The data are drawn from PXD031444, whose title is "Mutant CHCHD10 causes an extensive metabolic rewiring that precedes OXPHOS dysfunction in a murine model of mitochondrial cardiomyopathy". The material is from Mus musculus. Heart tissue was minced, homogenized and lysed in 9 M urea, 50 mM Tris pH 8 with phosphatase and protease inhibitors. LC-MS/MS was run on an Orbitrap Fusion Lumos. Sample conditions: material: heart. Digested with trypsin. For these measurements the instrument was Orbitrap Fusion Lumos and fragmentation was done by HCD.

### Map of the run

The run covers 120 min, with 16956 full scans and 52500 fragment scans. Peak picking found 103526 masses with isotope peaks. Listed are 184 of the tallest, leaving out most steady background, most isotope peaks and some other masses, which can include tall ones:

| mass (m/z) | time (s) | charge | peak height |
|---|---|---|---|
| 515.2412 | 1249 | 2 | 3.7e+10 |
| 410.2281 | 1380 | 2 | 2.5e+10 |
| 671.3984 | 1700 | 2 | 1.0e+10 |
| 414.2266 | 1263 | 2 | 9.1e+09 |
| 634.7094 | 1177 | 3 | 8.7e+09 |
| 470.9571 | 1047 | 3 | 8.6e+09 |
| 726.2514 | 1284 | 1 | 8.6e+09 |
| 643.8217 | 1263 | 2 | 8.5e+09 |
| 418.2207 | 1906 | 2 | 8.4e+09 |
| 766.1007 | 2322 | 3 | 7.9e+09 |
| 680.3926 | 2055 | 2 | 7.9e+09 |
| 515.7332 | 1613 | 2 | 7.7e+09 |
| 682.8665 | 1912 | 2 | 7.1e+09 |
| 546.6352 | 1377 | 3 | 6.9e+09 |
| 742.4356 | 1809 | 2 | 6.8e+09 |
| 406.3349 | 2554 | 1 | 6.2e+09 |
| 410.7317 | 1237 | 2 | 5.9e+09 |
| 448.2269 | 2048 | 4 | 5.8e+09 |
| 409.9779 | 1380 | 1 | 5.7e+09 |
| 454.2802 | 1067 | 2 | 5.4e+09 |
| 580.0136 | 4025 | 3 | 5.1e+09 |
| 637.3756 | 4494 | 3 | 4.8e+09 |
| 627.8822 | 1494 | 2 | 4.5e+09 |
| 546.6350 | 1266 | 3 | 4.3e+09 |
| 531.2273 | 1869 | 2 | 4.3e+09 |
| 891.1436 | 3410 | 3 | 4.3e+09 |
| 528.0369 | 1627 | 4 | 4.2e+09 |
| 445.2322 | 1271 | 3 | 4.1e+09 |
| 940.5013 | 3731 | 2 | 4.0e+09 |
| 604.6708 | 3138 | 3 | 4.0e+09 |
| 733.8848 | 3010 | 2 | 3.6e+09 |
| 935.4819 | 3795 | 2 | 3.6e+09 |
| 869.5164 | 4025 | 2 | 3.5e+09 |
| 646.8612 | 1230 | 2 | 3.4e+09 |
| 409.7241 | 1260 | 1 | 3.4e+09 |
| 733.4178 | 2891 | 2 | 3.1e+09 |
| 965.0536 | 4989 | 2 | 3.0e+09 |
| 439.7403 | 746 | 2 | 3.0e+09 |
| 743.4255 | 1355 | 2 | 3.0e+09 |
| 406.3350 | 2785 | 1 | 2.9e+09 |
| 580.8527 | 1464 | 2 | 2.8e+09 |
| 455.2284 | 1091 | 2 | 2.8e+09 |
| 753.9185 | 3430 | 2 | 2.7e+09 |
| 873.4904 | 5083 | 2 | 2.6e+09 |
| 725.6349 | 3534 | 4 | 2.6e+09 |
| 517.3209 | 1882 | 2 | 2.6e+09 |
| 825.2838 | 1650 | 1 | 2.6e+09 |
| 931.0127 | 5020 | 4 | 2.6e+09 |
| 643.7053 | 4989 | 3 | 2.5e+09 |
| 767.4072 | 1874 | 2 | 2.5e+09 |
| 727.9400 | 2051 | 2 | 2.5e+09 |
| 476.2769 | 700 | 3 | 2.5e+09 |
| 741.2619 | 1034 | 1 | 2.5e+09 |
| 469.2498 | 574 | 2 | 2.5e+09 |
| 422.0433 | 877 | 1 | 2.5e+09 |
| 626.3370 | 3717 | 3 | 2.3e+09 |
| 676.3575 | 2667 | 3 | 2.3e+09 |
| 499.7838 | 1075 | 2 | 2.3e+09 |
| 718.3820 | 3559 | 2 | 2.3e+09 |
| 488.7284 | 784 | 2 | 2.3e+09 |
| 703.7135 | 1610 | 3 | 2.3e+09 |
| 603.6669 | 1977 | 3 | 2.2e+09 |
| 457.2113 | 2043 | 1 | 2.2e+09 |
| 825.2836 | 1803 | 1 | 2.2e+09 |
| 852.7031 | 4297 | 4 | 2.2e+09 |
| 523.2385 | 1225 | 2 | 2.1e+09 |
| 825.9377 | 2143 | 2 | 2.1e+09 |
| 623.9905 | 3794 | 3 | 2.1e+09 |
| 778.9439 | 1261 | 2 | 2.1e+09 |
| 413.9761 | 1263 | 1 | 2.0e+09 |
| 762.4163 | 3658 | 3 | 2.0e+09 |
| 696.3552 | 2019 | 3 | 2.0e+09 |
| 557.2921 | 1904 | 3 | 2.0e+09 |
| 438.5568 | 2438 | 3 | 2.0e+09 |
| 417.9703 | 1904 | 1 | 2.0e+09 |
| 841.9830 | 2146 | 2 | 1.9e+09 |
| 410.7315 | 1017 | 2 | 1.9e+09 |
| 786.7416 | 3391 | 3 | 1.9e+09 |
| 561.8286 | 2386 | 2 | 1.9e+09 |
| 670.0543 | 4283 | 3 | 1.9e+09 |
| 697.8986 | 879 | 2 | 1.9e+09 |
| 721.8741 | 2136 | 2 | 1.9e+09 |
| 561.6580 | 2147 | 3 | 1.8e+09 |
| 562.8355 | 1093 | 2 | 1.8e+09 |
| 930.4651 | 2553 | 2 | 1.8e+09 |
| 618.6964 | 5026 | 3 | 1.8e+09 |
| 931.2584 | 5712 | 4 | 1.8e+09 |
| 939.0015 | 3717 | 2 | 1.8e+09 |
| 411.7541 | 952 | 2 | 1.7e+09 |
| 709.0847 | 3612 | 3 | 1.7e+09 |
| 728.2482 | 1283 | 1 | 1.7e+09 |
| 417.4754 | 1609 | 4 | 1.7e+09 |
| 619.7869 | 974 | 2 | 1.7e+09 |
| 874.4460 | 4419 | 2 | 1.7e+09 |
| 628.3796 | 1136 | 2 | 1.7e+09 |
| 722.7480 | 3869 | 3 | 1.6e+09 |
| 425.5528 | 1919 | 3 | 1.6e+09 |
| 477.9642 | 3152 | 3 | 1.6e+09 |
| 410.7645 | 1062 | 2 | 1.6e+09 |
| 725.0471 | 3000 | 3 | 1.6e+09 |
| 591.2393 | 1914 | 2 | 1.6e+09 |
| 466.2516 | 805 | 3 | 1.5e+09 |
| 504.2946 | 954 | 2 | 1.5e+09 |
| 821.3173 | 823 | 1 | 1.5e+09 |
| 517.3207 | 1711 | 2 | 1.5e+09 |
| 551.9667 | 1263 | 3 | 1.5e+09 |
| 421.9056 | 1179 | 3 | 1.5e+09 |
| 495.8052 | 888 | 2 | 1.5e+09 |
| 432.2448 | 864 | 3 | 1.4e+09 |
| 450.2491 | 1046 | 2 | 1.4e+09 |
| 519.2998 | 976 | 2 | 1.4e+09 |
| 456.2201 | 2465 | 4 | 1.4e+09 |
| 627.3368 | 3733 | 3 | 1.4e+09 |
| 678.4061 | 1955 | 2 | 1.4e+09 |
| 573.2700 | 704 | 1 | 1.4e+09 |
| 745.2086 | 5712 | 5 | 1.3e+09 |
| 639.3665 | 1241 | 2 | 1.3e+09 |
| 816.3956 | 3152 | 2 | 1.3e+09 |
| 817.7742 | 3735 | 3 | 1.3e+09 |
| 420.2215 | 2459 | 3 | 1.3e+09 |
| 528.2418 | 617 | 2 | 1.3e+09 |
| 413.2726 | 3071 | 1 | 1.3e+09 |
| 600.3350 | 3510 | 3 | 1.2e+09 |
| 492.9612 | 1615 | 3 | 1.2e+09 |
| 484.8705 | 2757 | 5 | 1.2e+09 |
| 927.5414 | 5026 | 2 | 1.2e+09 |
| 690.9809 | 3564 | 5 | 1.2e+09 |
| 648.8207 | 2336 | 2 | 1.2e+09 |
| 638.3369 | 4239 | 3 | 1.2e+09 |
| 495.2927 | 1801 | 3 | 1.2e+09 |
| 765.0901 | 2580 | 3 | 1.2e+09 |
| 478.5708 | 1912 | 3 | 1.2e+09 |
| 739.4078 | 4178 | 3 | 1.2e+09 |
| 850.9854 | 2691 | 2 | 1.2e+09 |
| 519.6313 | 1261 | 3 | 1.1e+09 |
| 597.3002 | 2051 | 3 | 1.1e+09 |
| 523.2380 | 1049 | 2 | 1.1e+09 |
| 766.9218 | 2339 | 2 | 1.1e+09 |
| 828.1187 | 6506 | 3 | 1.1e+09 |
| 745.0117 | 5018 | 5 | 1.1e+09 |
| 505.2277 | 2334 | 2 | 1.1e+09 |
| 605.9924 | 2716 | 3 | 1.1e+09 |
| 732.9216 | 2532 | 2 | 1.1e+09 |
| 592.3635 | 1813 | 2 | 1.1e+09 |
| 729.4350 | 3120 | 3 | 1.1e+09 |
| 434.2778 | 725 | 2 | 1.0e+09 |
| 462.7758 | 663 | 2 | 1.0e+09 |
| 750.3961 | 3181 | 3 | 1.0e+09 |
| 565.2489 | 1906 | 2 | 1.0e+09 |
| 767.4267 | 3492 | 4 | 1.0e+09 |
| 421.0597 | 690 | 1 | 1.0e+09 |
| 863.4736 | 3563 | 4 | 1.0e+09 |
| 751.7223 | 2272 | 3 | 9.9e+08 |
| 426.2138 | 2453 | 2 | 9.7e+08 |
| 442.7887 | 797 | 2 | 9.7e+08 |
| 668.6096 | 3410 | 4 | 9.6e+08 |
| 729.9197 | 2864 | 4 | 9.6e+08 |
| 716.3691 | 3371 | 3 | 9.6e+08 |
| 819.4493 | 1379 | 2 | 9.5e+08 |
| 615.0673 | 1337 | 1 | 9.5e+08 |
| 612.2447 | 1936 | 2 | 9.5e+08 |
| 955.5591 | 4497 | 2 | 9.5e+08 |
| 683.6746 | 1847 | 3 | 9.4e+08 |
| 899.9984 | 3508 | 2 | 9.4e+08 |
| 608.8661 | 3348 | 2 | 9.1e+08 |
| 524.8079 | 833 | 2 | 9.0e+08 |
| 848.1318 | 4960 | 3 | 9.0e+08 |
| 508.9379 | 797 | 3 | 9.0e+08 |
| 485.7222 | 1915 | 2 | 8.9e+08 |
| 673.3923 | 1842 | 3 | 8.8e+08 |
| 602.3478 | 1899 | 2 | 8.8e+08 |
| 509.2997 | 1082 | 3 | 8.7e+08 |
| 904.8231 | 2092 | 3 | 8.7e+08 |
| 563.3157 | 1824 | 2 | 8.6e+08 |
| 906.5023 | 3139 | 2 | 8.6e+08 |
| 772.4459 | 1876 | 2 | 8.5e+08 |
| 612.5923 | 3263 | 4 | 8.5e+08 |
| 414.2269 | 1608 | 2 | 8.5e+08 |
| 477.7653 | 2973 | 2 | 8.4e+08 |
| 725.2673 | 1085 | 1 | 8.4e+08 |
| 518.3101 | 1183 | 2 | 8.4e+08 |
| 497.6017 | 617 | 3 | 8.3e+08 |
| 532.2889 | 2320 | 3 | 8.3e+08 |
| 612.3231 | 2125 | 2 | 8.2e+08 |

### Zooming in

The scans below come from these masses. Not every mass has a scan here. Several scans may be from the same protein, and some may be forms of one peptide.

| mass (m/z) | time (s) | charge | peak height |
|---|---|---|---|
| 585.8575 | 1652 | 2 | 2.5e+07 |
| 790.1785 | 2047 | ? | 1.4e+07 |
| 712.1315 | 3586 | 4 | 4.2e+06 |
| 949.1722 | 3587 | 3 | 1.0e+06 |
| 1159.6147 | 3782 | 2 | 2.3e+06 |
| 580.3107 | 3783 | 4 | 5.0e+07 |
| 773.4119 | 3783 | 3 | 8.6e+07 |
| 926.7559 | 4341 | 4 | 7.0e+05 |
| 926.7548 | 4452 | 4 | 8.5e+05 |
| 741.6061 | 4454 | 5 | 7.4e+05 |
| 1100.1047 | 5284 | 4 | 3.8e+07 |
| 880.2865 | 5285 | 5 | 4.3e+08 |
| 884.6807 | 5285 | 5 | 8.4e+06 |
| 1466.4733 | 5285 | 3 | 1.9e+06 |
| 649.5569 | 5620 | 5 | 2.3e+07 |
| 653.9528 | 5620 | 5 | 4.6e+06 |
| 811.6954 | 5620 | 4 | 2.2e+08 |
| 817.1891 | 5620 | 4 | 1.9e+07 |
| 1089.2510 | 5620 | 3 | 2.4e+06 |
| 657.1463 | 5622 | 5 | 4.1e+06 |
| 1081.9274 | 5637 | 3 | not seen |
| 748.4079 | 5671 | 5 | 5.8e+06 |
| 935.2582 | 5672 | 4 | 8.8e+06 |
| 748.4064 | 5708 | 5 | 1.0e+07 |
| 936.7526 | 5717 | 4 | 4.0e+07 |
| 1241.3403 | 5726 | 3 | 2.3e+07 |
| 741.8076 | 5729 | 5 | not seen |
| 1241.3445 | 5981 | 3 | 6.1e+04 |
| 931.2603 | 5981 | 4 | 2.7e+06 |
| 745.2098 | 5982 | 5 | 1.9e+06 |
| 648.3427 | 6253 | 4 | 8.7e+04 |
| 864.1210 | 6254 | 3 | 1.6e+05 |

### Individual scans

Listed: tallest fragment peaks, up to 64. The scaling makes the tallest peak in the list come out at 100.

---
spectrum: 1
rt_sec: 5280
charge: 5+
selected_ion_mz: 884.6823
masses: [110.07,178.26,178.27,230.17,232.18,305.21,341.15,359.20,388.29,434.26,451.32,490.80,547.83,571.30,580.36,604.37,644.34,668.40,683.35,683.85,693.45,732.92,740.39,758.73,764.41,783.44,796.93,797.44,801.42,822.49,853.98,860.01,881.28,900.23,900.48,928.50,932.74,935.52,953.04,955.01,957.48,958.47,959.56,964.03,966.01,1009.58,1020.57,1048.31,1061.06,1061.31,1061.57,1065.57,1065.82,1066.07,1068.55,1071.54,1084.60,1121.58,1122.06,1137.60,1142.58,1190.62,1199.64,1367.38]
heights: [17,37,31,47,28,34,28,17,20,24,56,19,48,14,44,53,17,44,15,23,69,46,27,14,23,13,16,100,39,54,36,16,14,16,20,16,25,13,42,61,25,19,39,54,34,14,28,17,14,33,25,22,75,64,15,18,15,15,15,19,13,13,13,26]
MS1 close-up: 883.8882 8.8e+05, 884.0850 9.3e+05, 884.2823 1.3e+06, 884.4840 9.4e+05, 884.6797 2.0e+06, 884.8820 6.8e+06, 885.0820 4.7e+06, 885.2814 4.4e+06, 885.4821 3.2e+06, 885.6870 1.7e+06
Interpreted peaks:
451.32 → y1 +K[TMTpro]
580.36 → y2 +E
693.45 → y3 +L
822.49 → y4 +E
860.01 → y10^2
935.52 → y11^2 +E[Cation:Na]
964.03 → y12^2 +G
1020.57 → y13^2 +L
1084.60 → y14^2 +Q
1199.64 → y16^2 +TE
434.26 → b1 +[TMTpro]-E
490.80 → b3^2 +NK[TMTpro]
547.83 → b4^2 +N
604.37 → b5^2 +L
668.40 → b6^2 +Q
732.92 → b7^2 +E
797.44 → b8^2 +E
853.98 → b9^2 +I
955.01 → b11^2 +SD
1190.62 → b15^2
881.28 → prec-NH3^5
110.07 → imm. H
305.21 → cleaved tag
ID: [TMTpro]-ENK[TMTpro]NLQEEISDLTEQLGEGGK[TMTpro]NVHELEK[TMTpro] with a sodium ion in place of a proton (+21.982 Da); the site is not settled - 90%

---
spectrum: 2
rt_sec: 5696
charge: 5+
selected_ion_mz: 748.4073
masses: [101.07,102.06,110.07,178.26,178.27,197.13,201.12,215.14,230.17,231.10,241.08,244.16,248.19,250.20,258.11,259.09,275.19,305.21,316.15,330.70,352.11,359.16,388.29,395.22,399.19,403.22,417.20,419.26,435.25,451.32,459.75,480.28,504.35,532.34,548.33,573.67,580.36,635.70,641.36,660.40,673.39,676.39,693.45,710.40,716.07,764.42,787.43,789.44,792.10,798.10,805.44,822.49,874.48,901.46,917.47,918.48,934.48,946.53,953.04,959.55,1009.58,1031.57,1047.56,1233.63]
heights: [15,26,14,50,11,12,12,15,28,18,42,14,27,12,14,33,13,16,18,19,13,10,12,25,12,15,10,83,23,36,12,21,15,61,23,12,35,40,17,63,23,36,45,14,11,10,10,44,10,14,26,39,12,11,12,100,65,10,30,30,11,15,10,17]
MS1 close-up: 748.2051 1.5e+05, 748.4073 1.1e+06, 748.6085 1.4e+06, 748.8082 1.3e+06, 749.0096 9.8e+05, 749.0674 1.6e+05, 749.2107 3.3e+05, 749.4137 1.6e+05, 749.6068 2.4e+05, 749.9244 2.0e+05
Interpreted peaks: nothing assigned
ID: no peptide assigned

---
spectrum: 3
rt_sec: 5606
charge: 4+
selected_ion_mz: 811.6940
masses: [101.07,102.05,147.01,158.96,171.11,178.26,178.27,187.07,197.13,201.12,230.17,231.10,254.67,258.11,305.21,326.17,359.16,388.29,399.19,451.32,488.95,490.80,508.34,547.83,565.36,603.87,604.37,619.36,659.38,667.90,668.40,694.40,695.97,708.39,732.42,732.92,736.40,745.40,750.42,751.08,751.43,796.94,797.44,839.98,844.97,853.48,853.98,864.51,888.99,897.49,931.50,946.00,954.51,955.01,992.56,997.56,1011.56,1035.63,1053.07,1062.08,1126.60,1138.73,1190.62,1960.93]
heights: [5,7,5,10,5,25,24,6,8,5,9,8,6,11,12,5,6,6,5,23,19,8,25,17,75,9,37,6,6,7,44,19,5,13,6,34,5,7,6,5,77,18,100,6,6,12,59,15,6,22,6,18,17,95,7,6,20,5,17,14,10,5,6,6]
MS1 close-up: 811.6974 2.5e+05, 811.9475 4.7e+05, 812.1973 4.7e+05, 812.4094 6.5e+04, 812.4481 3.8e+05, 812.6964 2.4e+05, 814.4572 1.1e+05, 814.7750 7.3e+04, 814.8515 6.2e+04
Relative to scan 1, this peptide measures about 1175.63 Da lighter. Recurring here: that scan's b5^2, b6^2, b7^2, b8^2, b9^2, b11^2, b15^2 and y1.
Interpreted peaks:
451.32 → y1 +K[TMTpro]
508.34 → y2 +G
254.67 → y2^2
565.36 → y3 +G
694.40 → y4 +E
751.43 → y5 +G
864.51 → y6 +L
992.56 → y7 +Q
490.80 → b3^2 +[TMTpro]-ENK[TMTpro]
547.83 → b4^2 +N
604.37 → b5^2 +L
668.40 → b6^2 +Q
732.92 → b7^2 +E
797.44 → b8^2 +E
853.98 → b9^2 +I
897.49 → b10^2 +S
955.01 → b11^2 +D
1011.56 → b12^2 +L
1062.08 → b13^2 +T
1126.60 → b14^2 +E
1190.62 → b15^2 +Q
844.97 → b9-H2O^2
888.99 → b10-NH3^2
946.00 → b11-H2O^2
1053.07 → b13-H2O^2
171.11 → internal-LG
187.07 → internal-GE
201.12 → internal-IS
231.10 → internal-TE
258.11 → internal-QE
359.16 → internal-TEQ
101.07 → imm. Q
102.05 → imm. E
305.21 → cleaved tag
ID: [TMTpro]-ENK[TMTpro]NLQEEISDLTEQLGEGGK[TMTpro] - 99%

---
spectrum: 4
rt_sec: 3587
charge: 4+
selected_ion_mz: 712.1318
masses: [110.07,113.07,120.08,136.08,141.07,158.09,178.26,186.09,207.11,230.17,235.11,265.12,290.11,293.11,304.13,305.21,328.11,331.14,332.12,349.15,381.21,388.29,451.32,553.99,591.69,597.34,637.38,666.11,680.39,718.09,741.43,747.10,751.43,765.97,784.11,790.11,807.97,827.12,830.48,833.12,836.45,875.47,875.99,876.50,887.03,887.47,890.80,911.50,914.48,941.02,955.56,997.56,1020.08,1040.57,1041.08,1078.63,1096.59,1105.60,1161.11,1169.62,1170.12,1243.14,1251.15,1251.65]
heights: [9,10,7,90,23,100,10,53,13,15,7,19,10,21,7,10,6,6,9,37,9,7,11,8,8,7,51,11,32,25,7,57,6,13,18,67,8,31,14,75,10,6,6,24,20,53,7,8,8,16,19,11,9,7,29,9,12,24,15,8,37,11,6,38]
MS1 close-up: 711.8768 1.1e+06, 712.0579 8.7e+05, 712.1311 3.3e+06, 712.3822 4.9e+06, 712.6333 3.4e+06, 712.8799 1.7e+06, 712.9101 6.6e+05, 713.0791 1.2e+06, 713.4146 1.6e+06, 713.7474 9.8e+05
Interpreted peaks:
451.32 → y1 +K[TMTpro]
765.97 → y7^2
830.48 → y8^2 +E
553.99 → y8^3
887.03 → y9^2 +L
591.69 → y9^3
955.56 → y10^2 +H
637.38 → y10^3
1020.08 → y11^2 +E
680.39 → y11^3
718.09 → y12^3 +L
747.10 → y13^3 +S
790.11 → y14^3 +E
833.12 → y15^3 +E
887.47 → y16^3 +Y
186.09 → b2 +NA
349.15 → b3 +Y
331.14 → b3-H2O
332.12 → b3-NH3
158.09 → a2
207.11 → internal-AY-CO
235.11 → internal-AY
265.12 → internal-YE-CO
293.11 → internal-YE
110.07 → imm. H
120.08 → imm. F
136.08 → imm. Y
305.21 → cleaved tag
ID: NAYEESLEHLETFK[TMTpro]RENK[TMTpro] - 99%

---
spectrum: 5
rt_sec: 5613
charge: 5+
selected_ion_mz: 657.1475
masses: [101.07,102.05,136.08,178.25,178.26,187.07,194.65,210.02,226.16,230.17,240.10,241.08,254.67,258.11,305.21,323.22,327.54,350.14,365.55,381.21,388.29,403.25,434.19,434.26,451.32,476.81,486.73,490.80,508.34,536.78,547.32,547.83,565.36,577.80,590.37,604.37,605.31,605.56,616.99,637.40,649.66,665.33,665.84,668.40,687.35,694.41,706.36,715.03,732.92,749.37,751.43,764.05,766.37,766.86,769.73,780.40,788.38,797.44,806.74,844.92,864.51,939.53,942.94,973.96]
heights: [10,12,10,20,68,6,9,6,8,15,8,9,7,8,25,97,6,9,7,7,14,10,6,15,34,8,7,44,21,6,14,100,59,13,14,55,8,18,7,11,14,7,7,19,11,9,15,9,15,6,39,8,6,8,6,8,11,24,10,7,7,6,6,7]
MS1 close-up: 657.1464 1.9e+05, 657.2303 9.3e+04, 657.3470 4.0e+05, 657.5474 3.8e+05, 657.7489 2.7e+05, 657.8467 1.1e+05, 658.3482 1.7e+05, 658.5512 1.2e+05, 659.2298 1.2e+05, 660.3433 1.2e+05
Compared with scan 3, this peptide measures about 37.95 Da heavier. Recurring here: that scan's b8^2, y1, y2, y2^2, y3, y4, y5 and y6.
Interpreted peaks:
451.32 → y1 +K[TMTpro]
226.16 → y1^2
508.34 → y2 +G
254.67 → y2^2
565.36 → y3 +G
694.41 → y4 +E
751.43 → y5 +G
864.51 → y6 +L
687.35 → y10^2
788.38 → y12^2 +SD
844.92 → y13^2 +I
973.96 → y15^2 +EE
434.26 → b1 +[TMTpro]-E
490.80 → b3^2 +NK[TMTpro]
547.83 → b4^2 +N
604.37 → b5^2 +L
668.40 → b6^2 +Q
732.92 → b7^2 +E
797.44 → b8^2 +E
187.07 → internal-GE
240.10 → internal-QE-H2O
258.11 → internal-QE
101.07 → imm. Q
102.05 → imm. E
305.21 → cleaved tag
ID: [TMTpro]-ENK[TMTpro]NLQEEISDLTEQLGEGGK[TMTpro] + a calcium ion in place of two protons (+37.947 Da) (site open) - 90%

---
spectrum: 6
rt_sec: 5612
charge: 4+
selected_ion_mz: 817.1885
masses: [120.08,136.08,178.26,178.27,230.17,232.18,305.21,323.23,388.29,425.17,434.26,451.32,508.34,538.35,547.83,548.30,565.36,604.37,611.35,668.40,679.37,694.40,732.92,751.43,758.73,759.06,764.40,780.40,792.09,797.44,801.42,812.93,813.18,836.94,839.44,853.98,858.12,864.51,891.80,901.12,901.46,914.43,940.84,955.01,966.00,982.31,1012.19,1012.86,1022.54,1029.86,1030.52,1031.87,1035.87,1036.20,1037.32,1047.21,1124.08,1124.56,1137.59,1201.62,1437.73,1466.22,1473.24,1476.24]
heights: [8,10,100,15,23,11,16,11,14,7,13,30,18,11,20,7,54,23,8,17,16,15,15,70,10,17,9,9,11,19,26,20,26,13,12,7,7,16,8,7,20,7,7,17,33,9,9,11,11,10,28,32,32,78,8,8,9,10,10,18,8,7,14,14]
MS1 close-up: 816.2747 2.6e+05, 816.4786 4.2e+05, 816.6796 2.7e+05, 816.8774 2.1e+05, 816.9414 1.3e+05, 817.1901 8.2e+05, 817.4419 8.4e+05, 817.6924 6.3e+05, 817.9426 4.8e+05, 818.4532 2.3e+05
Interpreted peaks: nothing assigned
ID: unidentified

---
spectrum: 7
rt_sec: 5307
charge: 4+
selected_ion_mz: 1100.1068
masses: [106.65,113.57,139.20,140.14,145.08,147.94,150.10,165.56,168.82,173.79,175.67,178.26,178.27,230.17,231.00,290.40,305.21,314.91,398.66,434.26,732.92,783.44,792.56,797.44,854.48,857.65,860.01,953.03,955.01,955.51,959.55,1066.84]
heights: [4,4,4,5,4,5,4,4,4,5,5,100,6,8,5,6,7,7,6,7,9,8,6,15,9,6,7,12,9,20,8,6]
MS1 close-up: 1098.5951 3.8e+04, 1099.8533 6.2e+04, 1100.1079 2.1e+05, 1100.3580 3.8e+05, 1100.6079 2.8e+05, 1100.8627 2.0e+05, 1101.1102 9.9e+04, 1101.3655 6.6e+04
Compared with scan 1, this peptide measures about 21.98 Da lighter. The peaks in common include that scan's b1, b7^2, b8^2, b11^2 and y10^2. Moved by the same mass, divided by the ion's charge: that scan's y12^2 to 953.03.
Interpreted peaks:
959.55 → y5
860.01 → y10^2
953.03 → y12^2 +GE
434.26 → b1 +[TMTpro]-E
732.92 → b7^2
797.44 → b8^2 +E
955.01 → b11^2 +ISD
305.21 → cleaved tag
ID: [TMTpro]-ENK[TMTpro]NLQEEISDLTEQLGEGGK[TMTpro]NVHELEK[TMTpro] - 90%

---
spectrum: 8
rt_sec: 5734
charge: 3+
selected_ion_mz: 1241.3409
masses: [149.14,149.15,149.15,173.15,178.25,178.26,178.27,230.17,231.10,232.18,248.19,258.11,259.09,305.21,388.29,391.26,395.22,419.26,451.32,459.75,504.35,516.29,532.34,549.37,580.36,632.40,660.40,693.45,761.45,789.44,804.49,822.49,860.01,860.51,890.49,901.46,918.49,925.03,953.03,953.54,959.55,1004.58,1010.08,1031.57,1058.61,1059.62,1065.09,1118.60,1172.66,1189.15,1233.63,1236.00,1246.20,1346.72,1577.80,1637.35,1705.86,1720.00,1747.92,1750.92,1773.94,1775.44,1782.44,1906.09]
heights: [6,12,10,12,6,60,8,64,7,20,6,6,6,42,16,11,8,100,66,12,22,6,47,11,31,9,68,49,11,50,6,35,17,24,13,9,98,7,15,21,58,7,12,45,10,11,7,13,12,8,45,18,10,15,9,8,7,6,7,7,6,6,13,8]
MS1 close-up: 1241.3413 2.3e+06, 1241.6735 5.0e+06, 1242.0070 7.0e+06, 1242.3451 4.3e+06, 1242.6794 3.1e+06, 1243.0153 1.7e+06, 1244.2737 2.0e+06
Against scan 7, this peptide measures about 675.40 Da lighter. Recurring here: that scan's y5, y10^2 and y12^2.
Interpreted peaks:
451.32 → y1 +K[TMTpro]
580.36 → y2 +E
693.45 → y3 +L
822.49 → y4 +E
959.55 → y5 +H
1058.61 → y6 +V
1172.66 → y7 +N
860.01 → y10^2 +GGK[TMTpro]
953.03 → y12^2 +GE
419.26 → b1 +[TMTpro]-N
532.34 → b2 +L
660.40 → b3 +Q
789.44 → b4 +E
918.49 → b5 +E
1031.57 → b6 +I
1118.60 → b7 +S
1233.63 → b8 +D
1346.72 → b9 +L
804.49 → y4-H2O
1065.09 → y14-NH3^2
901.46 → b5-NH3
391.26 → a1
504.35 → a2
632.40 → a3
761.45 → a4
890.49 → a5
231.10 → internal-TE
258.11 → internal-QE
259.09 → internal-EE
305.21 → cleaved tag
860.51 → y10^2+i
953.54 → y12^2+i
1059.62 → y6+i
ID: [TMTpro]-NLQEEISDLTEQLGEGGK[TMTpro]NVHELEK[TMTpro] - 99%

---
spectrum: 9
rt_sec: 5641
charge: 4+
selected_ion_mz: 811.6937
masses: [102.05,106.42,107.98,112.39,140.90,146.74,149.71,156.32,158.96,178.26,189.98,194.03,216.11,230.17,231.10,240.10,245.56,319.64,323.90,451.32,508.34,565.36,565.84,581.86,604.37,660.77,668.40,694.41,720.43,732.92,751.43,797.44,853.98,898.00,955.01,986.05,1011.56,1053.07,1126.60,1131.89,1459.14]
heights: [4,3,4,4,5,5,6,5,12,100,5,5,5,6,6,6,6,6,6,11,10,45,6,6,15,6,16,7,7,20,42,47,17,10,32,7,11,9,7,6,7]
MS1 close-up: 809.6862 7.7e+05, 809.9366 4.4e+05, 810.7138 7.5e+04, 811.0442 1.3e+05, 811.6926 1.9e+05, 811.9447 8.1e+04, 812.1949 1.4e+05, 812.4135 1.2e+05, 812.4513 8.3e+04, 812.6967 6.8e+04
The same precursor as scan 3. The peaks in common include that scan's b11^2, b12^2, b14^2, y1, y2, y3, y4 and y5.
Interpreted peaks:
451.32 → y1 +K[TMTpro]
508.34 → y2 +G
565.36 → y3 +G
694.41 → y4 +E
751.43 → y5 +G
604.37 → b5^2
668.40 → b6^2 +Q
732.92 → b7^2 +E
797.44 → b8^2 +E
853.98 → b9^2 +I
955.01 → b11^2 +SD
1011.56 → b12^2 +L
1126.60 → b14^2 +TE
1053.07 → b13-H2O^2
231.10 → internal-TE
102.05 → imm. E
ID: [TMTpro]-ENK[TMTpro]NLQEEISDLTEQLGEGGK[TMTpro] - 99%

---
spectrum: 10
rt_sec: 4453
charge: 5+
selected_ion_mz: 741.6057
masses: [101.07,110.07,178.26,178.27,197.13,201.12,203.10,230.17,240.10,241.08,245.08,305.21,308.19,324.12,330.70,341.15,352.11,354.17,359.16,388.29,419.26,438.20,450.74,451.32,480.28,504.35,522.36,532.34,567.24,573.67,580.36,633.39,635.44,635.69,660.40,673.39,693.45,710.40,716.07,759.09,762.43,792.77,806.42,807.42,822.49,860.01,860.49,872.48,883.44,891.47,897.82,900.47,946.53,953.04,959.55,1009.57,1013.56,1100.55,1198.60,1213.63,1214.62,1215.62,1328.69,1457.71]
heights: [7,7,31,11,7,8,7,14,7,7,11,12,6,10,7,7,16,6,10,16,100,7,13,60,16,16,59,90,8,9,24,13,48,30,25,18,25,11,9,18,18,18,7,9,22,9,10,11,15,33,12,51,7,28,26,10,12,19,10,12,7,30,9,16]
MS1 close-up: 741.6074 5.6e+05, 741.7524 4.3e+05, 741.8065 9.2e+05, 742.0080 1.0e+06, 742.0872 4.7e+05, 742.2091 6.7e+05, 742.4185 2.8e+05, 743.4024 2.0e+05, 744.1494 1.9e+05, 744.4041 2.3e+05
Interpreted peaks:
451.32 → y1 +K[TMTpro]
580.36 → y2 +E
693.45 → y3 +L
822.49 → y4 +E
959.55 → y5 +H
480.28 → y5^2
860.01 → y10^2
573.67 → y10^3
953.04 → y12^2 +GE
635.69 → y12^3
1009.57 → y13^2 +L
673.39 → y13^3
716.07 → y14^3 +Q
759.09 → y15^3 +E
792.77 → y16^3 +T
897.82 → y19^3 +SDL
419.26 → b1 +[TMTpro]-N
532.34 → b2 +L
660.40 → b3 +Q
900.47 → b5 +E[Dehydrated]E
1013.56 → b6 +I
1215.62 → b8 +SD
883.44 → b5-NH3
1198.60 → b8-NH3
504.35 → a2
872.48 → a5
201.12 → internal-IS
240.10 → internal-QE[Dehydrated]
241.08 → internal-E[Dehydrated]E
341.15 → internal-TEQ-H2O
354.17 → internal-E[Dehydrated]EI
359.16 → internal-TEQ
101.07 → imm. Q
110.07 → imm. H
305.21 → cleaved tag
ID: [TMTpro]-NLQE[Dehydrated]EISDLTEQLGEGGK[TMTpro]NVHELEK[TMTpro] - 45%; alternatively [TMTpro]-NLQEE[Dehydrated]ISDLTEQLGEGGK[TMTpro]NVHELEK[TMTpro] - 45%

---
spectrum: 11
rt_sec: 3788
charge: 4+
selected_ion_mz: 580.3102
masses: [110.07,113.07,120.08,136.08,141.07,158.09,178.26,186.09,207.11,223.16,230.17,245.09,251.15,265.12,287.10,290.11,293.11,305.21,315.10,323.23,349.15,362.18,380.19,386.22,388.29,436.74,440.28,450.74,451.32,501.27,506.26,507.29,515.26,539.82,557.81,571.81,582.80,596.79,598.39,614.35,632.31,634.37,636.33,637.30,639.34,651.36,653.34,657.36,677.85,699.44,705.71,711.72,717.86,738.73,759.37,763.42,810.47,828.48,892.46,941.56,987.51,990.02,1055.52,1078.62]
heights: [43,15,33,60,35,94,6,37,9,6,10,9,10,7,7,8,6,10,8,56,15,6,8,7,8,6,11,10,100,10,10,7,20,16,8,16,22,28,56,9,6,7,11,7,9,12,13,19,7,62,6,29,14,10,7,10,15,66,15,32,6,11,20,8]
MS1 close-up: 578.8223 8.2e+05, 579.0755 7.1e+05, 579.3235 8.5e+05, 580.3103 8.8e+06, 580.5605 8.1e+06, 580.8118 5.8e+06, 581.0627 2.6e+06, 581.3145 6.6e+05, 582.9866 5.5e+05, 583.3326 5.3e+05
Interpreted peaks:
451.32 → y1 +K[TMTpro]
598.39 → y2 +F
699.44 → y3 +T
828.48 → y4 +E
941.56 → y5 +L
1078.62 → y6 +H
539.82 → y6^2
810.47 → y4-H2O
636.33 → b3-NH3
223.16 → internal-HL-CO
251.15 → internal-HL
265.12 → internal-YE-CO
293.11 → internal-YE
362.18 → internal-LEH-H2O
380.19 → internal-LEH
110.07 → imm. H
120.08 → imm. F
136.08 → imm. Y
305.21 → cleaved tag
ID: [TMTpro]-NAYEESLEHLETFK[TMTpro] - 90%

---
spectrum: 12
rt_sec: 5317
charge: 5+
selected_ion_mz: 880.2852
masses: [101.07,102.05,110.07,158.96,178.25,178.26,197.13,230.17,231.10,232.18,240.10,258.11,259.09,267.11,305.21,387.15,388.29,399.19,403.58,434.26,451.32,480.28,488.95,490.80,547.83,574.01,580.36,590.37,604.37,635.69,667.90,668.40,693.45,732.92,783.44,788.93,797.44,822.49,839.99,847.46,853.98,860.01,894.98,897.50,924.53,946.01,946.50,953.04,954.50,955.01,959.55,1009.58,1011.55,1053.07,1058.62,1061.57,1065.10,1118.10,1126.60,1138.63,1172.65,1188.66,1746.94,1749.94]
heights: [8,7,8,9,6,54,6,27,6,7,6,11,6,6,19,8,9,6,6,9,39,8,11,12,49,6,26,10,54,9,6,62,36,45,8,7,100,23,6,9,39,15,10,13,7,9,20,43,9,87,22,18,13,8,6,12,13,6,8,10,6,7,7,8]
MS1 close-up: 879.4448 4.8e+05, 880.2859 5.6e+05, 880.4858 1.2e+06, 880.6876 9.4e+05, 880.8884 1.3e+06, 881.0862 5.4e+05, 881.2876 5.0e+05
The same neutral mass as scan 7, in a different charge state and at about the same time. The peaks in common include that scan's b1, b7^2, b8^2, b11^2, y5, y10^2 and y12^2.
Interpreted peaks:
451.32 → y1 +K[TMTpro]
580.36 → y2 +E
693.45 → y3 +L
822.49 → y4 +E
959.55 → y5 +H
480.28 → y5^2
1058.62 → y6 +V
1172.65 → y7 +N
860.01 → y10^2 +GGK[TMTpro]
924.53 → y11^2 +E
953.04 → y12^2 +G
635.69 → y12^3
1009.58 → y13^2 +L
1188.66 → y16^2 +TEQ
434.26 → b1 +[TMTpro]-E
490.80 → b3^2 +NK[TMTpro]
547.83 → b4^2 +N
604.37 → b5^2 +L
668.40 → b6^2 +Q
732.92 → b7^2 +E
797.44 → b8^2 +E
853.98 → b9^2 +I
897.50 → b10^2 +S
955.01 → b11^2 +D
1011.55 → b12^2 +L
1126.60 → b14^2 +TE
1065.10 → y14-NH3^2
788.93 → b8-NH3^2
946.01 → b11-H2O^2
946.50 → b11-NH3^2
1053.07 → b13-H2O^2
231.10 → internal-TE
240.10 → internal-QE-H2O
258.11 → internal-QE
259.09 → internal-EE
267.11 → internal-HE
387.15 → internal-QEE
101.07 → imm. Q
102.05 → imm. E
110.07 → imm. H
305.21 → cleaved tag
ID: [TMTpro]-ENK[TMTpro]NLQEEISDLTEQLGEGGK[TMTpro]NVHELEK[TMTpro] - 99%

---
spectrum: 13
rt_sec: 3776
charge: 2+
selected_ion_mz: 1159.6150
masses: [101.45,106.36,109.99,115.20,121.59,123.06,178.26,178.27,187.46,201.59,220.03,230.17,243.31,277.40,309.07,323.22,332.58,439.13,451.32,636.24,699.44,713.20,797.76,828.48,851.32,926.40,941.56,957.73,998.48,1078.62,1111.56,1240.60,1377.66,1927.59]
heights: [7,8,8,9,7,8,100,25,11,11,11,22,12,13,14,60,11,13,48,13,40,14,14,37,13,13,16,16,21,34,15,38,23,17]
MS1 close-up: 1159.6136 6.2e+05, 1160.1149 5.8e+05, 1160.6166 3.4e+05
The same neutral mass as scan 11, in a different charge state and at about the same time. Shared peaks include scan 11's y1, y3, y4, y5 and y6.
Interpreted peaks:
451.32 → y1 +K[TMTpro]
699.44 → y3 +TF
828.48 → y4 +E
941.56 → y5 +L
1078.62 → y6 +H
998.48 → b6
1111.56 → b7 +L
1240.60 → b8 +E
1377.66 → b9 +H
ID: [TMTpro]-NAYEESLEHLETFK[TMTpro] - 99%

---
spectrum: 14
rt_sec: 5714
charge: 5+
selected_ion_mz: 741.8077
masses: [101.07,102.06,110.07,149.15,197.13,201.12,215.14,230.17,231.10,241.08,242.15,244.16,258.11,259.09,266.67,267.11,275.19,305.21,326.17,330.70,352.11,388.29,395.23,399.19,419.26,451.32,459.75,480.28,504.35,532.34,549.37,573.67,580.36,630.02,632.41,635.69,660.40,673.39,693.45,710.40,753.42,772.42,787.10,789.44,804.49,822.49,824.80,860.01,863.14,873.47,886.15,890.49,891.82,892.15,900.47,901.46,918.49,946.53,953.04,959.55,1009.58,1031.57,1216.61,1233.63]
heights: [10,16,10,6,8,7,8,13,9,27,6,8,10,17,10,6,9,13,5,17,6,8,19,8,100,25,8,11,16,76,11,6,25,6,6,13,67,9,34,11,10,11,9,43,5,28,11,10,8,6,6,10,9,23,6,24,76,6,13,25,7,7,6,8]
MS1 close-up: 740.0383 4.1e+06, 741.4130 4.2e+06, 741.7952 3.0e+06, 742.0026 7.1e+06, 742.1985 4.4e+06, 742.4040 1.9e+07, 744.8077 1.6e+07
Against scan 8, this peptide measures about 17.00 Da lighter. Shared peaks include scan 8's b8, y1, y2, y3, y4, y5, y10^2 and y12^2.
Interpreted peaks:
451.32 → y1 +K[TMTpro]
580.36 → y2 +E
693.45 → y3 +L
822.49 → y4 +E
959.55 → y5 +H
480.28 → y5^2
860.01 → y10^2
573.67 → y10^3
953.04 → y12^2 +GE
635.69 → y12^3
1009.58 → y13^2 +L
673.39 → y13^3
710.40 → y14^3 +Q[Ammonia-loss]
753.42 → y15^3 +E
787.10 → y16^3 +T
824.80 → y17^3 +L
863.14 → y18^3 +D
892.15 → y19^3 +S
419.26 → b1 +[TMTpro]-N
532.34 → b2 +L
660.40 → b3 +Q
789.44 → b4 +E
918.49 → b5 +E
1031.57 → b6 +I
1233.63 → b8 +SD
804.49 → y4-H2O
772.42 → b4-NH3
900.47 → b5-H2O
901.46 → b5-NH3
1216.61 → b8-NH3
504.35 → a2
632.41 → a3
890.49 → a5
197.13 → internal-LT-H2O
201.12 → internal-IS
215.14 → internal-LT
231.10 → internal-TE
241.08 → internal-EQ[Ammonia-loss]
242.15 → internal-LQ
258.11 → internal-QE
259.09 → internal-EE
267.11 → internal-HE
101.07 → imm. Q
102.06 → imm. E
110.07 → imm. H
305.21 → cleaved tag
ID: [TMTpro]-NLQEEISDLTEQ[Ammonia-loss]LGEGGK[TMTpro]NVHELEK[TMTpro] - 85%

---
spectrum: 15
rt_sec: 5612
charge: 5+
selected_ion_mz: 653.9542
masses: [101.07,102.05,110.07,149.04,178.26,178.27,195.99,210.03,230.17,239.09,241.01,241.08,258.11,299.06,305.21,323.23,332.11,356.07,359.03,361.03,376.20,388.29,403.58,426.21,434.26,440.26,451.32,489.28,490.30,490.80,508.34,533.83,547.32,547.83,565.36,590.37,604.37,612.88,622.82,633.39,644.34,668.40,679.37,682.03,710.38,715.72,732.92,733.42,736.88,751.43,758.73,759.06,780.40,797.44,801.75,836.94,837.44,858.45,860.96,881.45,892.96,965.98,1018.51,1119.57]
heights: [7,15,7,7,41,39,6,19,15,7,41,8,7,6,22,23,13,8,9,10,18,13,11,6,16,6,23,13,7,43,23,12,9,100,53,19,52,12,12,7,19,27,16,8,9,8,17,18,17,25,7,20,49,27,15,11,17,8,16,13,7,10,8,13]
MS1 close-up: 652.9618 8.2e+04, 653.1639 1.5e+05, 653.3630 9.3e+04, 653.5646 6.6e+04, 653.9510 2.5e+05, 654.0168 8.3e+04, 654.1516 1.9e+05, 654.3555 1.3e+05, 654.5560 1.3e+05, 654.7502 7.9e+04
Relative to scan 3, this peptide measures about 21.99 Da heavier. Recurring here: scan 3's b5^2, b6^2, b7^2, b8^2, y1, y2, y3 and y5.
Interpreted peaks:
451.32 → y1 +K[TMTpro]
508.34 → y2 +G
565.36 → y3 +G
751.43 → y5 +GE
622.82 → y9^2
679.37 → y10^2 +L
736.88 → y11^2 +D
780.40 → y12^2 +S
836.94 → y13^2 +I
965.98 → y15^2 +EE
434.26 → b1 +[TMTpro]-E
490.80 → b3^2 +NK[TMTpro]
547.83 → b4^2 +N
604.37 → b5^2 +L
668.40 → b6^2 +Q
732.92 → b7^2 +E
797.44 → b8^2 +E
733.42 → y5-H2O
258.11 → internal-QE
101.07 → imm. Q
102.05 → imm. E
305.21 → cleaved tag
837.44 → y13^2+i
ID: [TMTpro]-ENK[TMTpro]NLQEEISDLTEQLGEGGK[TMTpro] plus a sodium ion in place of a proton (+21.982 Da), site not determined - 90%

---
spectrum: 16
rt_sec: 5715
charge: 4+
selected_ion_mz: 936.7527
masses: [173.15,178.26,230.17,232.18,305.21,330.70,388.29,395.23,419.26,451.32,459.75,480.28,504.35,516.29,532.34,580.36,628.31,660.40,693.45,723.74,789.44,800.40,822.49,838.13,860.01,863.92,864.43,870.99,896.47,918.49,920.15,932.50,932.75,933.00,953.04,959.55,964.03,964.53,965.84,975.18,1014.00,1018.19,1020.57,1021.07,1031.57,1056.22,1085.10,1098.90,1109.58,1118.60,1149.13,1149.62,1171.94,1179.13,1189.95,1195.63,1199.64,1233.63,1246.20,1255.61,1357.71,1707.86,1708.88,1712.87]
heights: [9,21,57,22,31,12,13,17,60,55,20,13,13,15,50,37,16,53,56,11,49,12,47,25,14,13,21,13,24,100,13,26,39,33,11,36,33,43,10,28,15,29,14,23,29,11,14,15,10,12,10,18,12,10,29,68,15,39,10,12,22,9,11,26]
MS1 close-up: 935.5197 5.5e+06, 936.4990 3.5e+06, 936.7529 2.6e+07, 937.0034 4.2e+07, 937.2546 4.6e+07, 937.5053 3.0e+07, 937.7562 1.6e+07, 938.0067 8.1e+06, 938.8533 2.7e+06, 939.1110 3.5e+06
Relative to scan 8, the neutral mass is about 21.98 Da heavier. Recurring here: that scan's b8, y1, y2, y3, y4, y5, y10^2 and y12^2.
Interpreted peaks:
451.32 → y1 +K[TMTpro]
580.36 → y2 +E
693.45 → y3 +L
822.49 → y4 +E
959.55 → y5 +H
480.28 → y5^2
860.01 → y10^2
953.04 → y12^2 +GE
1149.13 → y15^2 +E[Cation:Na]QL
1199.64 → y16^2 +T
419.26 → b1 +[TMTpro]-N
532.34 → b2 +L
660.40 → b3 +Q
789.44 → b4 +E
918.49 → b5 +E
1031.57 → b6 +I
1118.60 → b7 +S
1233.63 → b8 +D
504.35 → a2
932.50 → prec-NH3^4
305.21 → cleaved tag
932.75 → prec-NH3^4+i
933.00 → prec-NH3^4+2i
1149.62 → y15^2+i
ID: [TMTpro]-NLQEEISDLTEQLGEGGK[TMTpro]NVHELEK[TMTpro] with a sodium ion in place of a proton (+21.982 Da) (unlocalised) - 90%

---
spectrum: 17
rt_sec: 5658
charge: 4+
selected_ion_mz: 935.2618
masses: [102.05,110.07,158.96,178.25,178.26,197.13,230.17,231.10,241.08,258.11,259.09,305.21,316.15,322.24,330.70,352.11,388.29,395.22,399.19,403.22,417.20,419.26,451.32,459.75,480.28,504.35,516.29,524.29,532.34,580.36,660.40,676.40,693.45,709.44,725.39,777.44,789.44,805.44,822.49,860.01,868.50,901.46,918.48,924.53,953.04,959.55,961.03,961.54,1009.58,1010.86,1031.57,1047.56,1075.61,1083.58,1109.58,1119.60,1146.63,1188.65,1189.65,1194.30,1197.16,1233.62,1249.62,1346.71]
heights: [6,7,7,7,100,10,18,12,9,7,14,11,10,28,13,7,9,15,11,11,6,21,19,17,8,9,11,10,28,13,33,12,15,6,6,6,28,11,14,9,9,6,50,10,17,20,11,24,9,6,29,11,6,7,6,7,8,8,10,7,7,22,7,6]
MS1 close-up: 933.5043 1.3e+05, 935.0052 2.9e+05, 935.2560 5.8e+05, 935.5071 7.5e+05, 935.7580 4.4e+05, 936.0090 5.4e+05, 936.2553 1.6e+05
Interpreted peaks: nothing assigned
ID: unknown

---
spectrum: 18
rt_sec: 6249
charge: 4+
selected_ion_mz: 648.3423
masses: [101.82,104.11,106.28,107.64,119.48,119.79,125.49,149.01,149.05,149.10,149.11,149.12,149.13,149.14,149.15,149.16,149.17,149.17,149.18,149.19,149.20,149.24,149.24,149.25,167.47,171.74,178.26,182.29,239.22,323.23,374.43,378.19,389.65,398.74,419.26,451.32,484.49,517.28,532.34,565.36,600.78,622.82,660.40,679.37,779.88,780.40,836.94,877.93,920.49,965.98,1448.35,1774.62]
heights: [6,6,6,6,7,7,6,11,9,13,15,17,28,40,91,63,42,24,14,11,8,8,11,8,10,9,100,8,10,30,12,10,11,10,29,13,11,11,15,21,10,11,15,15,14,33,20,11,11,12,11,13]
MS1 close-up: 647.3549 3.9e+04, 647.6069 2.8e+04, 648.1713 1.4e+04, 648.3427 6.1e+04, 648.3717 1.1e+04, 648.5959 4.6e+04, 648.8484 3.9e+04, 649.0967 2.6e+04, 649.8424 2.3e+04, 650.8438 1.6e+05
Against scan 15, the neutral mass is about 675.39 Da lighter. Shared peaks include that scan's y1, y3, y9^2, y10^2, y12^2, y13^2 and y15^2.
Interpreted peaks:
451.32 → y1 +K[TMTpro]
565.36 → y3 +GG
622.82 → y9^2
679.37 → y10^2 +L
780.40 → y12^2 +SD
836.94 → y13^2 +I
965.98 → y15^2 +EE
419.26 → b1 +[TMTpro]-N
532.34 → b2 +L
660.40 → b3 +Q
ID: [TMTpro]-NLQEEISDLTEQLGEGGK[TMTpro] with a sodium ion in place of a proton (+21.982 Da); the site is not settled - 90%

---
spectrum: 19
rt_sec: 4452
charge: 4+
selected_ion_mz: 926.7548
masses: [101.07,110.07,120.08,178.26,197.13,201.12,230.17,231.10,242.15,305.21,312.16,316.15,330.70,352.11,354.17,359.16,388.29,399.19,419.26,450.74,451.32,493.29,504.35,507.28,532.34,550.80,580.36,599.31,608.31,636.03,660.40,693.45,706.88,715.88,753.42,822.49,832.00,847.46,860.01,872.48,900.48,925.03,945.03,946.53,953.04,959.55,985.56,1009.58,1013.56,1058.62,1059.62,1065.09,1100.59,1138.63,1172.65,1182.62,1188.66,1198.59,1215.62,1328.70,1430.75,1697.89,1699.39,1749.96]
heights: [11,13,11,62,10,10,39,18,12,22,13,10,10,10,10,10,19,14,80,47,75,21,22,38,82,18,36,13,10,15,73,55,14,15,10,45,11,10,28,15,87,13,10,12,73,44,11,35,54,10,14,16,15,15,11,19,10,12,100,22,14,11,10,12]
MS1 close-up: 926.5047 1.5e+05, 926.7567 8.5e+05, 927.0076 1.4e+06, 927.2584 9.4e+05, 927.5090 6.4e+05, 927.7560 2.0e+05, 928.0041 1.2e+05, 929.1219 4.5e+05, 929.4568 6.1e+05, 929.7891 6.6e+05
Compared with scan 8, the neutral mass is about 18.01 Da lighter. The peaks in common include that scan's y2, y3, y4, y5, y6, y7, y10^2 and y12^2. Moved by the same mass: scan 8's b5 to 900.48, b6 to 1013.56, b7 to 1100.59, b8 to 1215.62, b9 to 1328.70.
Interpreted peaks:
451.32 → y1 +K[TMTpro]
580.36 → y2 +E
693.45 → y3 +L
822.49 → y4 +E
959.55 → y5 +H
1058.62 → y6 +V
1172.65 → y7 +N
860.01 → y10^2 +GGK[TMTpro]
953.04 → y12^2 +GE
1009.58 → y13^2 +L
1188.66 → y16^2 +TEQ
419.26 → b1 +[TMTpro]-N
532.34 → b2 +L
660.40 → b3 +Q
900.48 → b5 +E[Dehydrated]E
1013.56 → b6 +I
1100.59 → b7 +S
1215.62 → b8 +D
1328.70 → b9 +L
1065.09 → y14-NH3^2
753.42 → b4-H2O
1198.59 → b8-NH3
504.35 → a2
872.48 → a5
985.56 → a6
201.12 → internal-IS
231.10 → internal-TE
242.15 → internal-LQ
316.15 → internal-ISD
354.17 → internal-E[Dehydrated]EI
359.16 → internal-TEQ
101.07 → imm. Q
110.07 → imm. H
305.21 → cleaved tag
ID: [TMTpro]-NLQE[Dehydrated]EISDLTEQLGEGGK[TMTpro]NVHELEK[TMTpro] - 50%; alternatively [TMTpro]-NLQEE[Dehydrated]ISDLTEQLGEGGK[TMTpro]NVHELEK[TMTpro] - 35%

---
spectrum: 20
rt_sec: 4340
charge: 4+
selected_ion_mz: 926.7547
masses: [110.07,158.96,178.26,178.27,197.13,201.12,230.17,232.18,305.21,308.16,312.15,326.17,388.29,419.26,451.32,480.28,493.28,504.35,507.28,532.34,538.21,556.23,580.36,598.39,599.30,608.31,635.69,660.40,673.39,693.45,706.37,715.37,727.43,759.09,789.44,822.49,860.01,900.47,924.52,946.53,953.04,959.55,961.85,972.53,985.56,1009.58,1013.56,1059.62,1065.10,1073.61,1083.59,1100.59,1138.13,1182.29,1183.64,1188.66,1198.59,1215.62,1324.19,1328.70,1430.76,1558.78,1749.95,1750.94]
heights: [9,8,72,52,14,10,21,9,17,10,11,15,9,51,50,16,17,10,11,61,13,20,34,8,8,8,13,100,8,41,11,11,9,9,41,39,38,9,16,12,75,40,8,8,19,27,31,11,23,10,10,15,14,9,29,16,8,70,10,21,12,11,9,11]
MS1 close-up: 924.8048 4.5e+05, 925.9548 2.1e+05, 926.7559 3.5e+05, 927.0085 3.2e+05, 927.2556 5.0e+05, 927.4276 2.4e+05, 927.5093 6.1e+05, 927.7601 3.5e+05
Against scan 8, this peptide measures about 18.01 Da lighter. Shared peaks include that scan's b4, y1, y2, y3, y4, y5, y10^2 and y12^2. Shifted by that mass: scan 8's b5 to 900.47, b6 to 1013.56, b7 to 1100.59, b8 to 1215.62, b9 to 1328.70.
Interpreted peaks:
451.32 → y1 +K[TMTpro]
580.36 → y2 +E
693.45 → y3 +L
822.49 → y4 +E
959.55 → y5 +H
480.28 → y5^2
860.01 → y10^2
924.52 → y11^2 +E
953.04 → y12^2 +G
635.69 → y12^3
1009.58 → y13^2 +L
673.39 → y13^3
1073.61 → y14^2 +Q
1138.13 → y15^2 +E
759.09 → y15^3
1188.66 → y16^2 +T
972.53 → y21^3
419.26 → b1 +[TMTpro]-N
532.34 → b2 +L
660.40 → b3 +Q
789.44 → b4 +E
900.47 → b5 +E[Dehydrated]
1013.56 → b6 +I
1100.59 → b7 +S
1215.62 → b8 +D
1328.70 → b9 +L
1558.78 → b11 +TE
1065.10 → y14-NH3^2
1198.59 → b8-NH3
504.35 → a2
985.56 → a6
201.12 → internal-IS
312.15 → internal-E[Dehydrated]IS
110.07 → imm. H
305.21 → cleaved tag
ID: [TMTpro]-NLQEE[Dehydrated]ISDLTEQLGEGGK[TMTpro]NVHELEK[TMTpro] - 90%

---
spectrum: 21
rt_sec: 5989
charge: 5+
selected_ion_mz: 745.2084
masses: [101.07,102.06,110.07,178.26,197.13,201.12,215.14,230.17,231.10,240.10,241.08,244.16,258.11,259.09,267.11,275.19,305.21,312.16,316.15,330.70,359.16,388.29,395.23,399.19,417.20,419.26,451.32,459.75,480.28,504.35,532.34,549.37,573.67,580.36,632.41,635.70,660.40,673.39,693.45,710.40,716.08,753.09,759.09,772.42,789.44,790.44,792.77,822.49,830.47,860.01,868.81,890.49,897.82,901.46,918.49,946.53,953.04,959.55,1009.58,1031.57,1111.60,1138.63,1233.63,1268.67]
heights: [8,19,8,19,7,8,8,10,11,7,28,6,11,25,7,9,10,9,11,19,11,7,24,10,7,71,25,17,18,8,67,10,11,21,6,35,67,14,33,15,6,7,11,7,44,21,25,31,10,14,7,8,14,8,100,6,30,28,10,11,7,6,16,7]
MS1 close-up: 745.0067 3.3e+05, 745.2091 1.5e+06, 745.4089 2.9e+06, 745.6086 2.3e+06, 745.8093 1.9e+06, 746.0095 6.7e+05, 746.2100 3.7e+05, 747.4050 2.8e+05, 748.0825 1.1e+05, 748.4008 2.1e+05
The same neutral mass as scan 8, at another charge, but 4 min later. Shared peaks include that scan's b8, y1, y2, y3, y4, y5, y10^2 and y12^2.
Interpreted peaks:
451.32 → y1 +K[TMTpro]
580.36 → y2 +E
693.45 → y3 +L
822.49 → y4 +E
959.55 → y5 +H
480.28 → y5^2
860.01 → y10^2
573.67 → y10^3
953.04 → y12^2 +GE
635.70 → y12^3
1009.58 → y13^2 +L
673.39 → y13^3
716.08 → y14^3 +Q
759.09 → y15^3 +E
792.77 → y16^3 +T
830.47 → y17^3 +L
868.81 → y18^3 +D
897.82 → y19^3 +S
419.26 → b1 +[TMTpro]-N
532.34 → b2 +L
660.40 → b3 +Q
789.44 → b4 +E
918.49 → b5 +E
1031.57 → b6 +I
1233.63 → b8 +SD
772.42 → b4-NH3
901.46 → b5-NH3
504.35 → a2
632.41 → a3
890.49 → a5
197.13 → internal-LT-H2O
201.12 → internal-IS
215.14 → internal-LT
231.10 → internal-TE
240.10 → internal-QE-H2O
241.08 → internal-EE-H2O
258.11 → internal-QE
259.09 → internal-EE
267.11 → internal-HE
316.15 → internal-ISD
359.16 → internal-TEQ
417.20 → internal-SDLT
101.07 → imm. Q
102.06 → imm. E
110.07 → imm. H
305.21 → cleaved tag
ID: [TMTpro]-NLQEEISDLTEQLGEGGK[TMTpro]NVHELEK[TMTpro] - 99%

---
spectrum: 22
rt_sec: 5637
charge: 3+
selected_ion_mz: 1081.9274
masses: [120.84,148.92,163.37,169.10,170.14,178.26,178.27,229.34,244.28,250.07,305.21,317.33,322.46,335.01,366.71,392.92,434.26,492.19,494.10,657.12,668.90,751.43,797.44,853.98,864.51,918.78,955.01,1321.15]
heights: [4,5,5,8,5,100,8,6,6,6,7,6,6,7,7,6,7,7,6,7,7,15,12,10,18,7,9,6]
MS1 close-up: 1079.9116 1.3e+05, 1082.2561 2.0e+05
The same neutral mass as scan 3, at another charge. Recurring here: scan 3's b8^2, b9^2, b11^2, y5 and y6.
Interpreted peaks:
751.43 → y5
864.51 → y6 +L
434.26 → b1 +[TMTpro]-E
797.44 → b8^2
853.98 → b9^2 +I
955.01 → b11^2 +SD
305.21 → cleaved tag
ID: [TMTpro]-ENK[TMTpro]NLQEEISDLTEQLGEGGK[TMTpro] - 90%

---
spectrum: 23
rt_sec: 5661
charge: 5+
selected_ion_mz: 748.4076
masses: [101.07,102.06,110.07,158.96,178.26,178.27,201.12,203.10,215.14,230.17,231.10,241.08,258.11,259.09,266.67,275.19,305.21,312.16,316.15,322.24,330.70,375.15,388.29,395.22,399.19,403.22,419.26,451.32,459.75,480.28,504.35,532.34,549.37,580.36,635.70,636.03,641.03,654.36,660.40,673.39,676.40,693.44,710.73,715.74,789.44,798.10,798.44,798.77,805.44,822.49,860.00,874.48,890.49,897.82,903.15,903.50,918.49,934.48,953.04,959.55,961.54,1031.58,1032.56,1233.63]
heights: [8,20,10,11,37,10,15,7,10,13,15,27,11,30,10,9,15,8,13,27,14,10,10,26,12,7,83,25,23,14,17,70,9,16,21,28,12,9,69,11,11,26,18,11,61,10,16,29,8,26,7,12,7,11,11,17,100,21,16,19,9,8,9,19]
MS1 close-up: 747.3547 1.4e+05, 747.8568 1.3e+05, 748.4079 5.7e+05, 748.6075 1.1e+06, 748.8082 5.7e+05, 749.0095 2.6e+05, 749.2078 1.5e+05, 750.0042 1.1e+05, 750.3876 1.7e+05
Interpreted peaks: nothing assigned
ID: no peptide assigned

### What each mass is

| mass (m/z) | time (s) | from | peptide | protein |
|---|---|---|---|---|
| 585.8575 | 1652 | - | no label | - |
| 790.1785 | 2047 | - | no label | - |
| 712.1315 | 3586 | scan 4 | NAYEESLEHLETFK[TMTpro]RENK[TMTpro] | Myh6 (or a close relative) |
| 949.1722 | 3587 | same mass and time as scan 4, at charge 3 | NAYEESLEHLETFK[TMTpro]RENK[TMTpro] | Myh6 (or a close relative) |
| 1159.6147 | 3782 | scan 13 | [TMTpro]-NAYEESLEHLETFK[TMTpro] | Myh6 (or a close relative) |
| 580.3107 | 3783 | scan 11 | [TMTpro]-NAYEESLEHLETFK[TMTpro] | Myh6 (or a close relative) |
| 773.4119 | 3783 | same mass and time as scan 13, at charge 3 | [TMTpro]-NAYEESLEHLETFK[TMTpro] | Myh6 (or a close relative) |
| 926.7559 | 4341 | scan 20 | [TMTpro]-NLQEE[Dehydrated]ISDLTEQLGEGGK[TMTpro]NVHELEK[TMTpro] | Myh6 |
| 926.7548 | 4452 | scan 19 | [TMTpro]-NLQE[Dehydrated]EISDLTEQLGEGGK[TMTpro]NVHELEK[TMTpro] (site uncertain) | Myh6 |
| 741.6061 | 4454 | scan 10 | [TMTpro]-NLQE[Dehydrated]EISDLTEQLGEGGK[TMTpro]NVHELEK[TMTpro] (site uncertain) | Myh6 |
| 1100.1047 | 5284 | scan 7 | [TMTpro]-ENK[TMTpro]NLQEEISDLTEQLGEGGK[TMTpro]NVHELEK[TMTpro] | Myh6 |
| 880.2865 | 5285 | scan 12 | [TMTpro]-ENK[TMTpro]NLQEEISDLTEQLGEGGK[TMTpro]NVHELEK[TMTpro] | Myh6 |
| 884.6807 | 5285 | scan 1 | [TMTpro]-ENK[TMTpro]NLQEEISDLTEQLGEGGK[TMTpro]NVHELEK[TMTpro] with a sodium ion in place of a proton (+21.982 Da) (unlocalised) | Myh6 |
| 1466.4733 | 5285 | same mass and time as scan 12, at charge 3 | [TMTpro]-ENK[TMTpro]NLQEEISDLTEQLGEGGK[TMTpro]NVHELEK[TMTpro] | Myh6 |
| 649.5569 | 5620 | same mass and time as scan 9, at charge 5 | [TMTpro]-ENK[TMTpro]NLQEEISDLTEQLGEGGK[TMTpro] | Myh6 |
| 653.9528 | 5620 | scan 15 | [TMTpro]-ENK[TMTpro]NLQEEISDLTEQLGEGGK[TMTpro] and a sodium ion in place of a proton (+21.982 Da), position not fixed by the fragments | Myh6 |
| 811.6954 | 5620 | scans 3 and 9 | [TMTpro]-ENK[TMTpro]NLQEEISDLTEQLGEGGK[TMTpro] | Myh6 |
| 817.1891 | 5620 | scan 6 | no label | - |
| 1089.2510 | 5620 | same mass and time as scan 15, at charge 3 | [TMTpro]-ENK[TMTpro]NLQEEISDLTEQLGEGGK[TMTpro] and a sodium ion in place of a proton (+21.982 Da), position not fixed by the fragments | Myh6 |
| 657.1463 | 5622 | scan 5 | [TMTpro]-ENK[TMTpro]NLQEEISDLTEQLGEGGK[TMTpro], carrying a calcium ion in place of two protons (+37.947 Da) at an undetermined site | Myh6 |
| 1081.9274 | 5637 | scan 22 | [TMTpro]-ENK[TMTpro]NLQEEISDLTEQLGEGGK[TMTpro] | Myh6 |
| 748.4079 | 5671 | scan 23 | no label | - |
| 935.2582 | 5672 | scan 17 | no label | - |
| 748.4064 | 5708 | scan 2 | no label | - |
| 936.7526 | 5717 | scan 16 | [TMTpro]-NLQEEISDLTEQLGEGGK[TMTpro]NVHELEK[TMTpro] with a sodium ion in place of a proton (+21.982 Da); the site is not settled | Myh6 |
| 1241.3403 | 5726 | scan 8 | [TMTpro]-NLQEEISDLTEQLGEGGK[TMTpro]NVHELEK[TMTpro] | Myh6 |
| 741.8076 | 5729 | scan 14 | [TMTpro]-NLQEEISDLTEQ[Ammonia-loss]LGEGGK[TMTpro]NVHELEK[TMTpro] | Myh6 |
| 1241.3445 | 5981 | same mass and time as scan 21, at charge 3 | [TMTpro]-NLQEEISDLTEQLGEGGK[TMTpro]NVHELEK[TMTpro] | Myh6 |
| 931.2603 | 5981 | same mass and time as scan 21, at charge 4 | [TMTpro]-NLQEEISDLTEQLGEGGK[TMTpro]NVHELEK[TMTpro] | Myh6 |
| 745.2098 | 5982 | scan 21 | [TMTpro]-NLQEEISDLTEQLGEGGK[TMTpro]NVHELEK[TMTpro] | Myh6 |
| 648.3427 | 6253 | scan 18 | [TMTpro]-NLQEEISDLTEQLGEGGK[TMTpro], carrying a sodium ion in place of a proton (+21.982 Da) at an undetermined site | Myh6 |
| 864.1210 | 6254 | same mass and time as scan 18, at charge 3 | [TMTpro]-NLQEEISDLTEQLGEGGK[TMTpro] + a sodium ion in place of a proton (+21.982 Da) (site open) | Myh6 |

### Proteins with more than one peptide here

- Scans 1, 3, 4, 5, 7, 8, 9, 10, 11, 12, 13, 14, 15, 16, 18, 19, 20, 21 and 22: 6 peptides of Myosin-6 (Myh6, Q02566). These scans cover residues 1488-1530 of its 1938 residues. 2 of the peptides could also come from a close relative.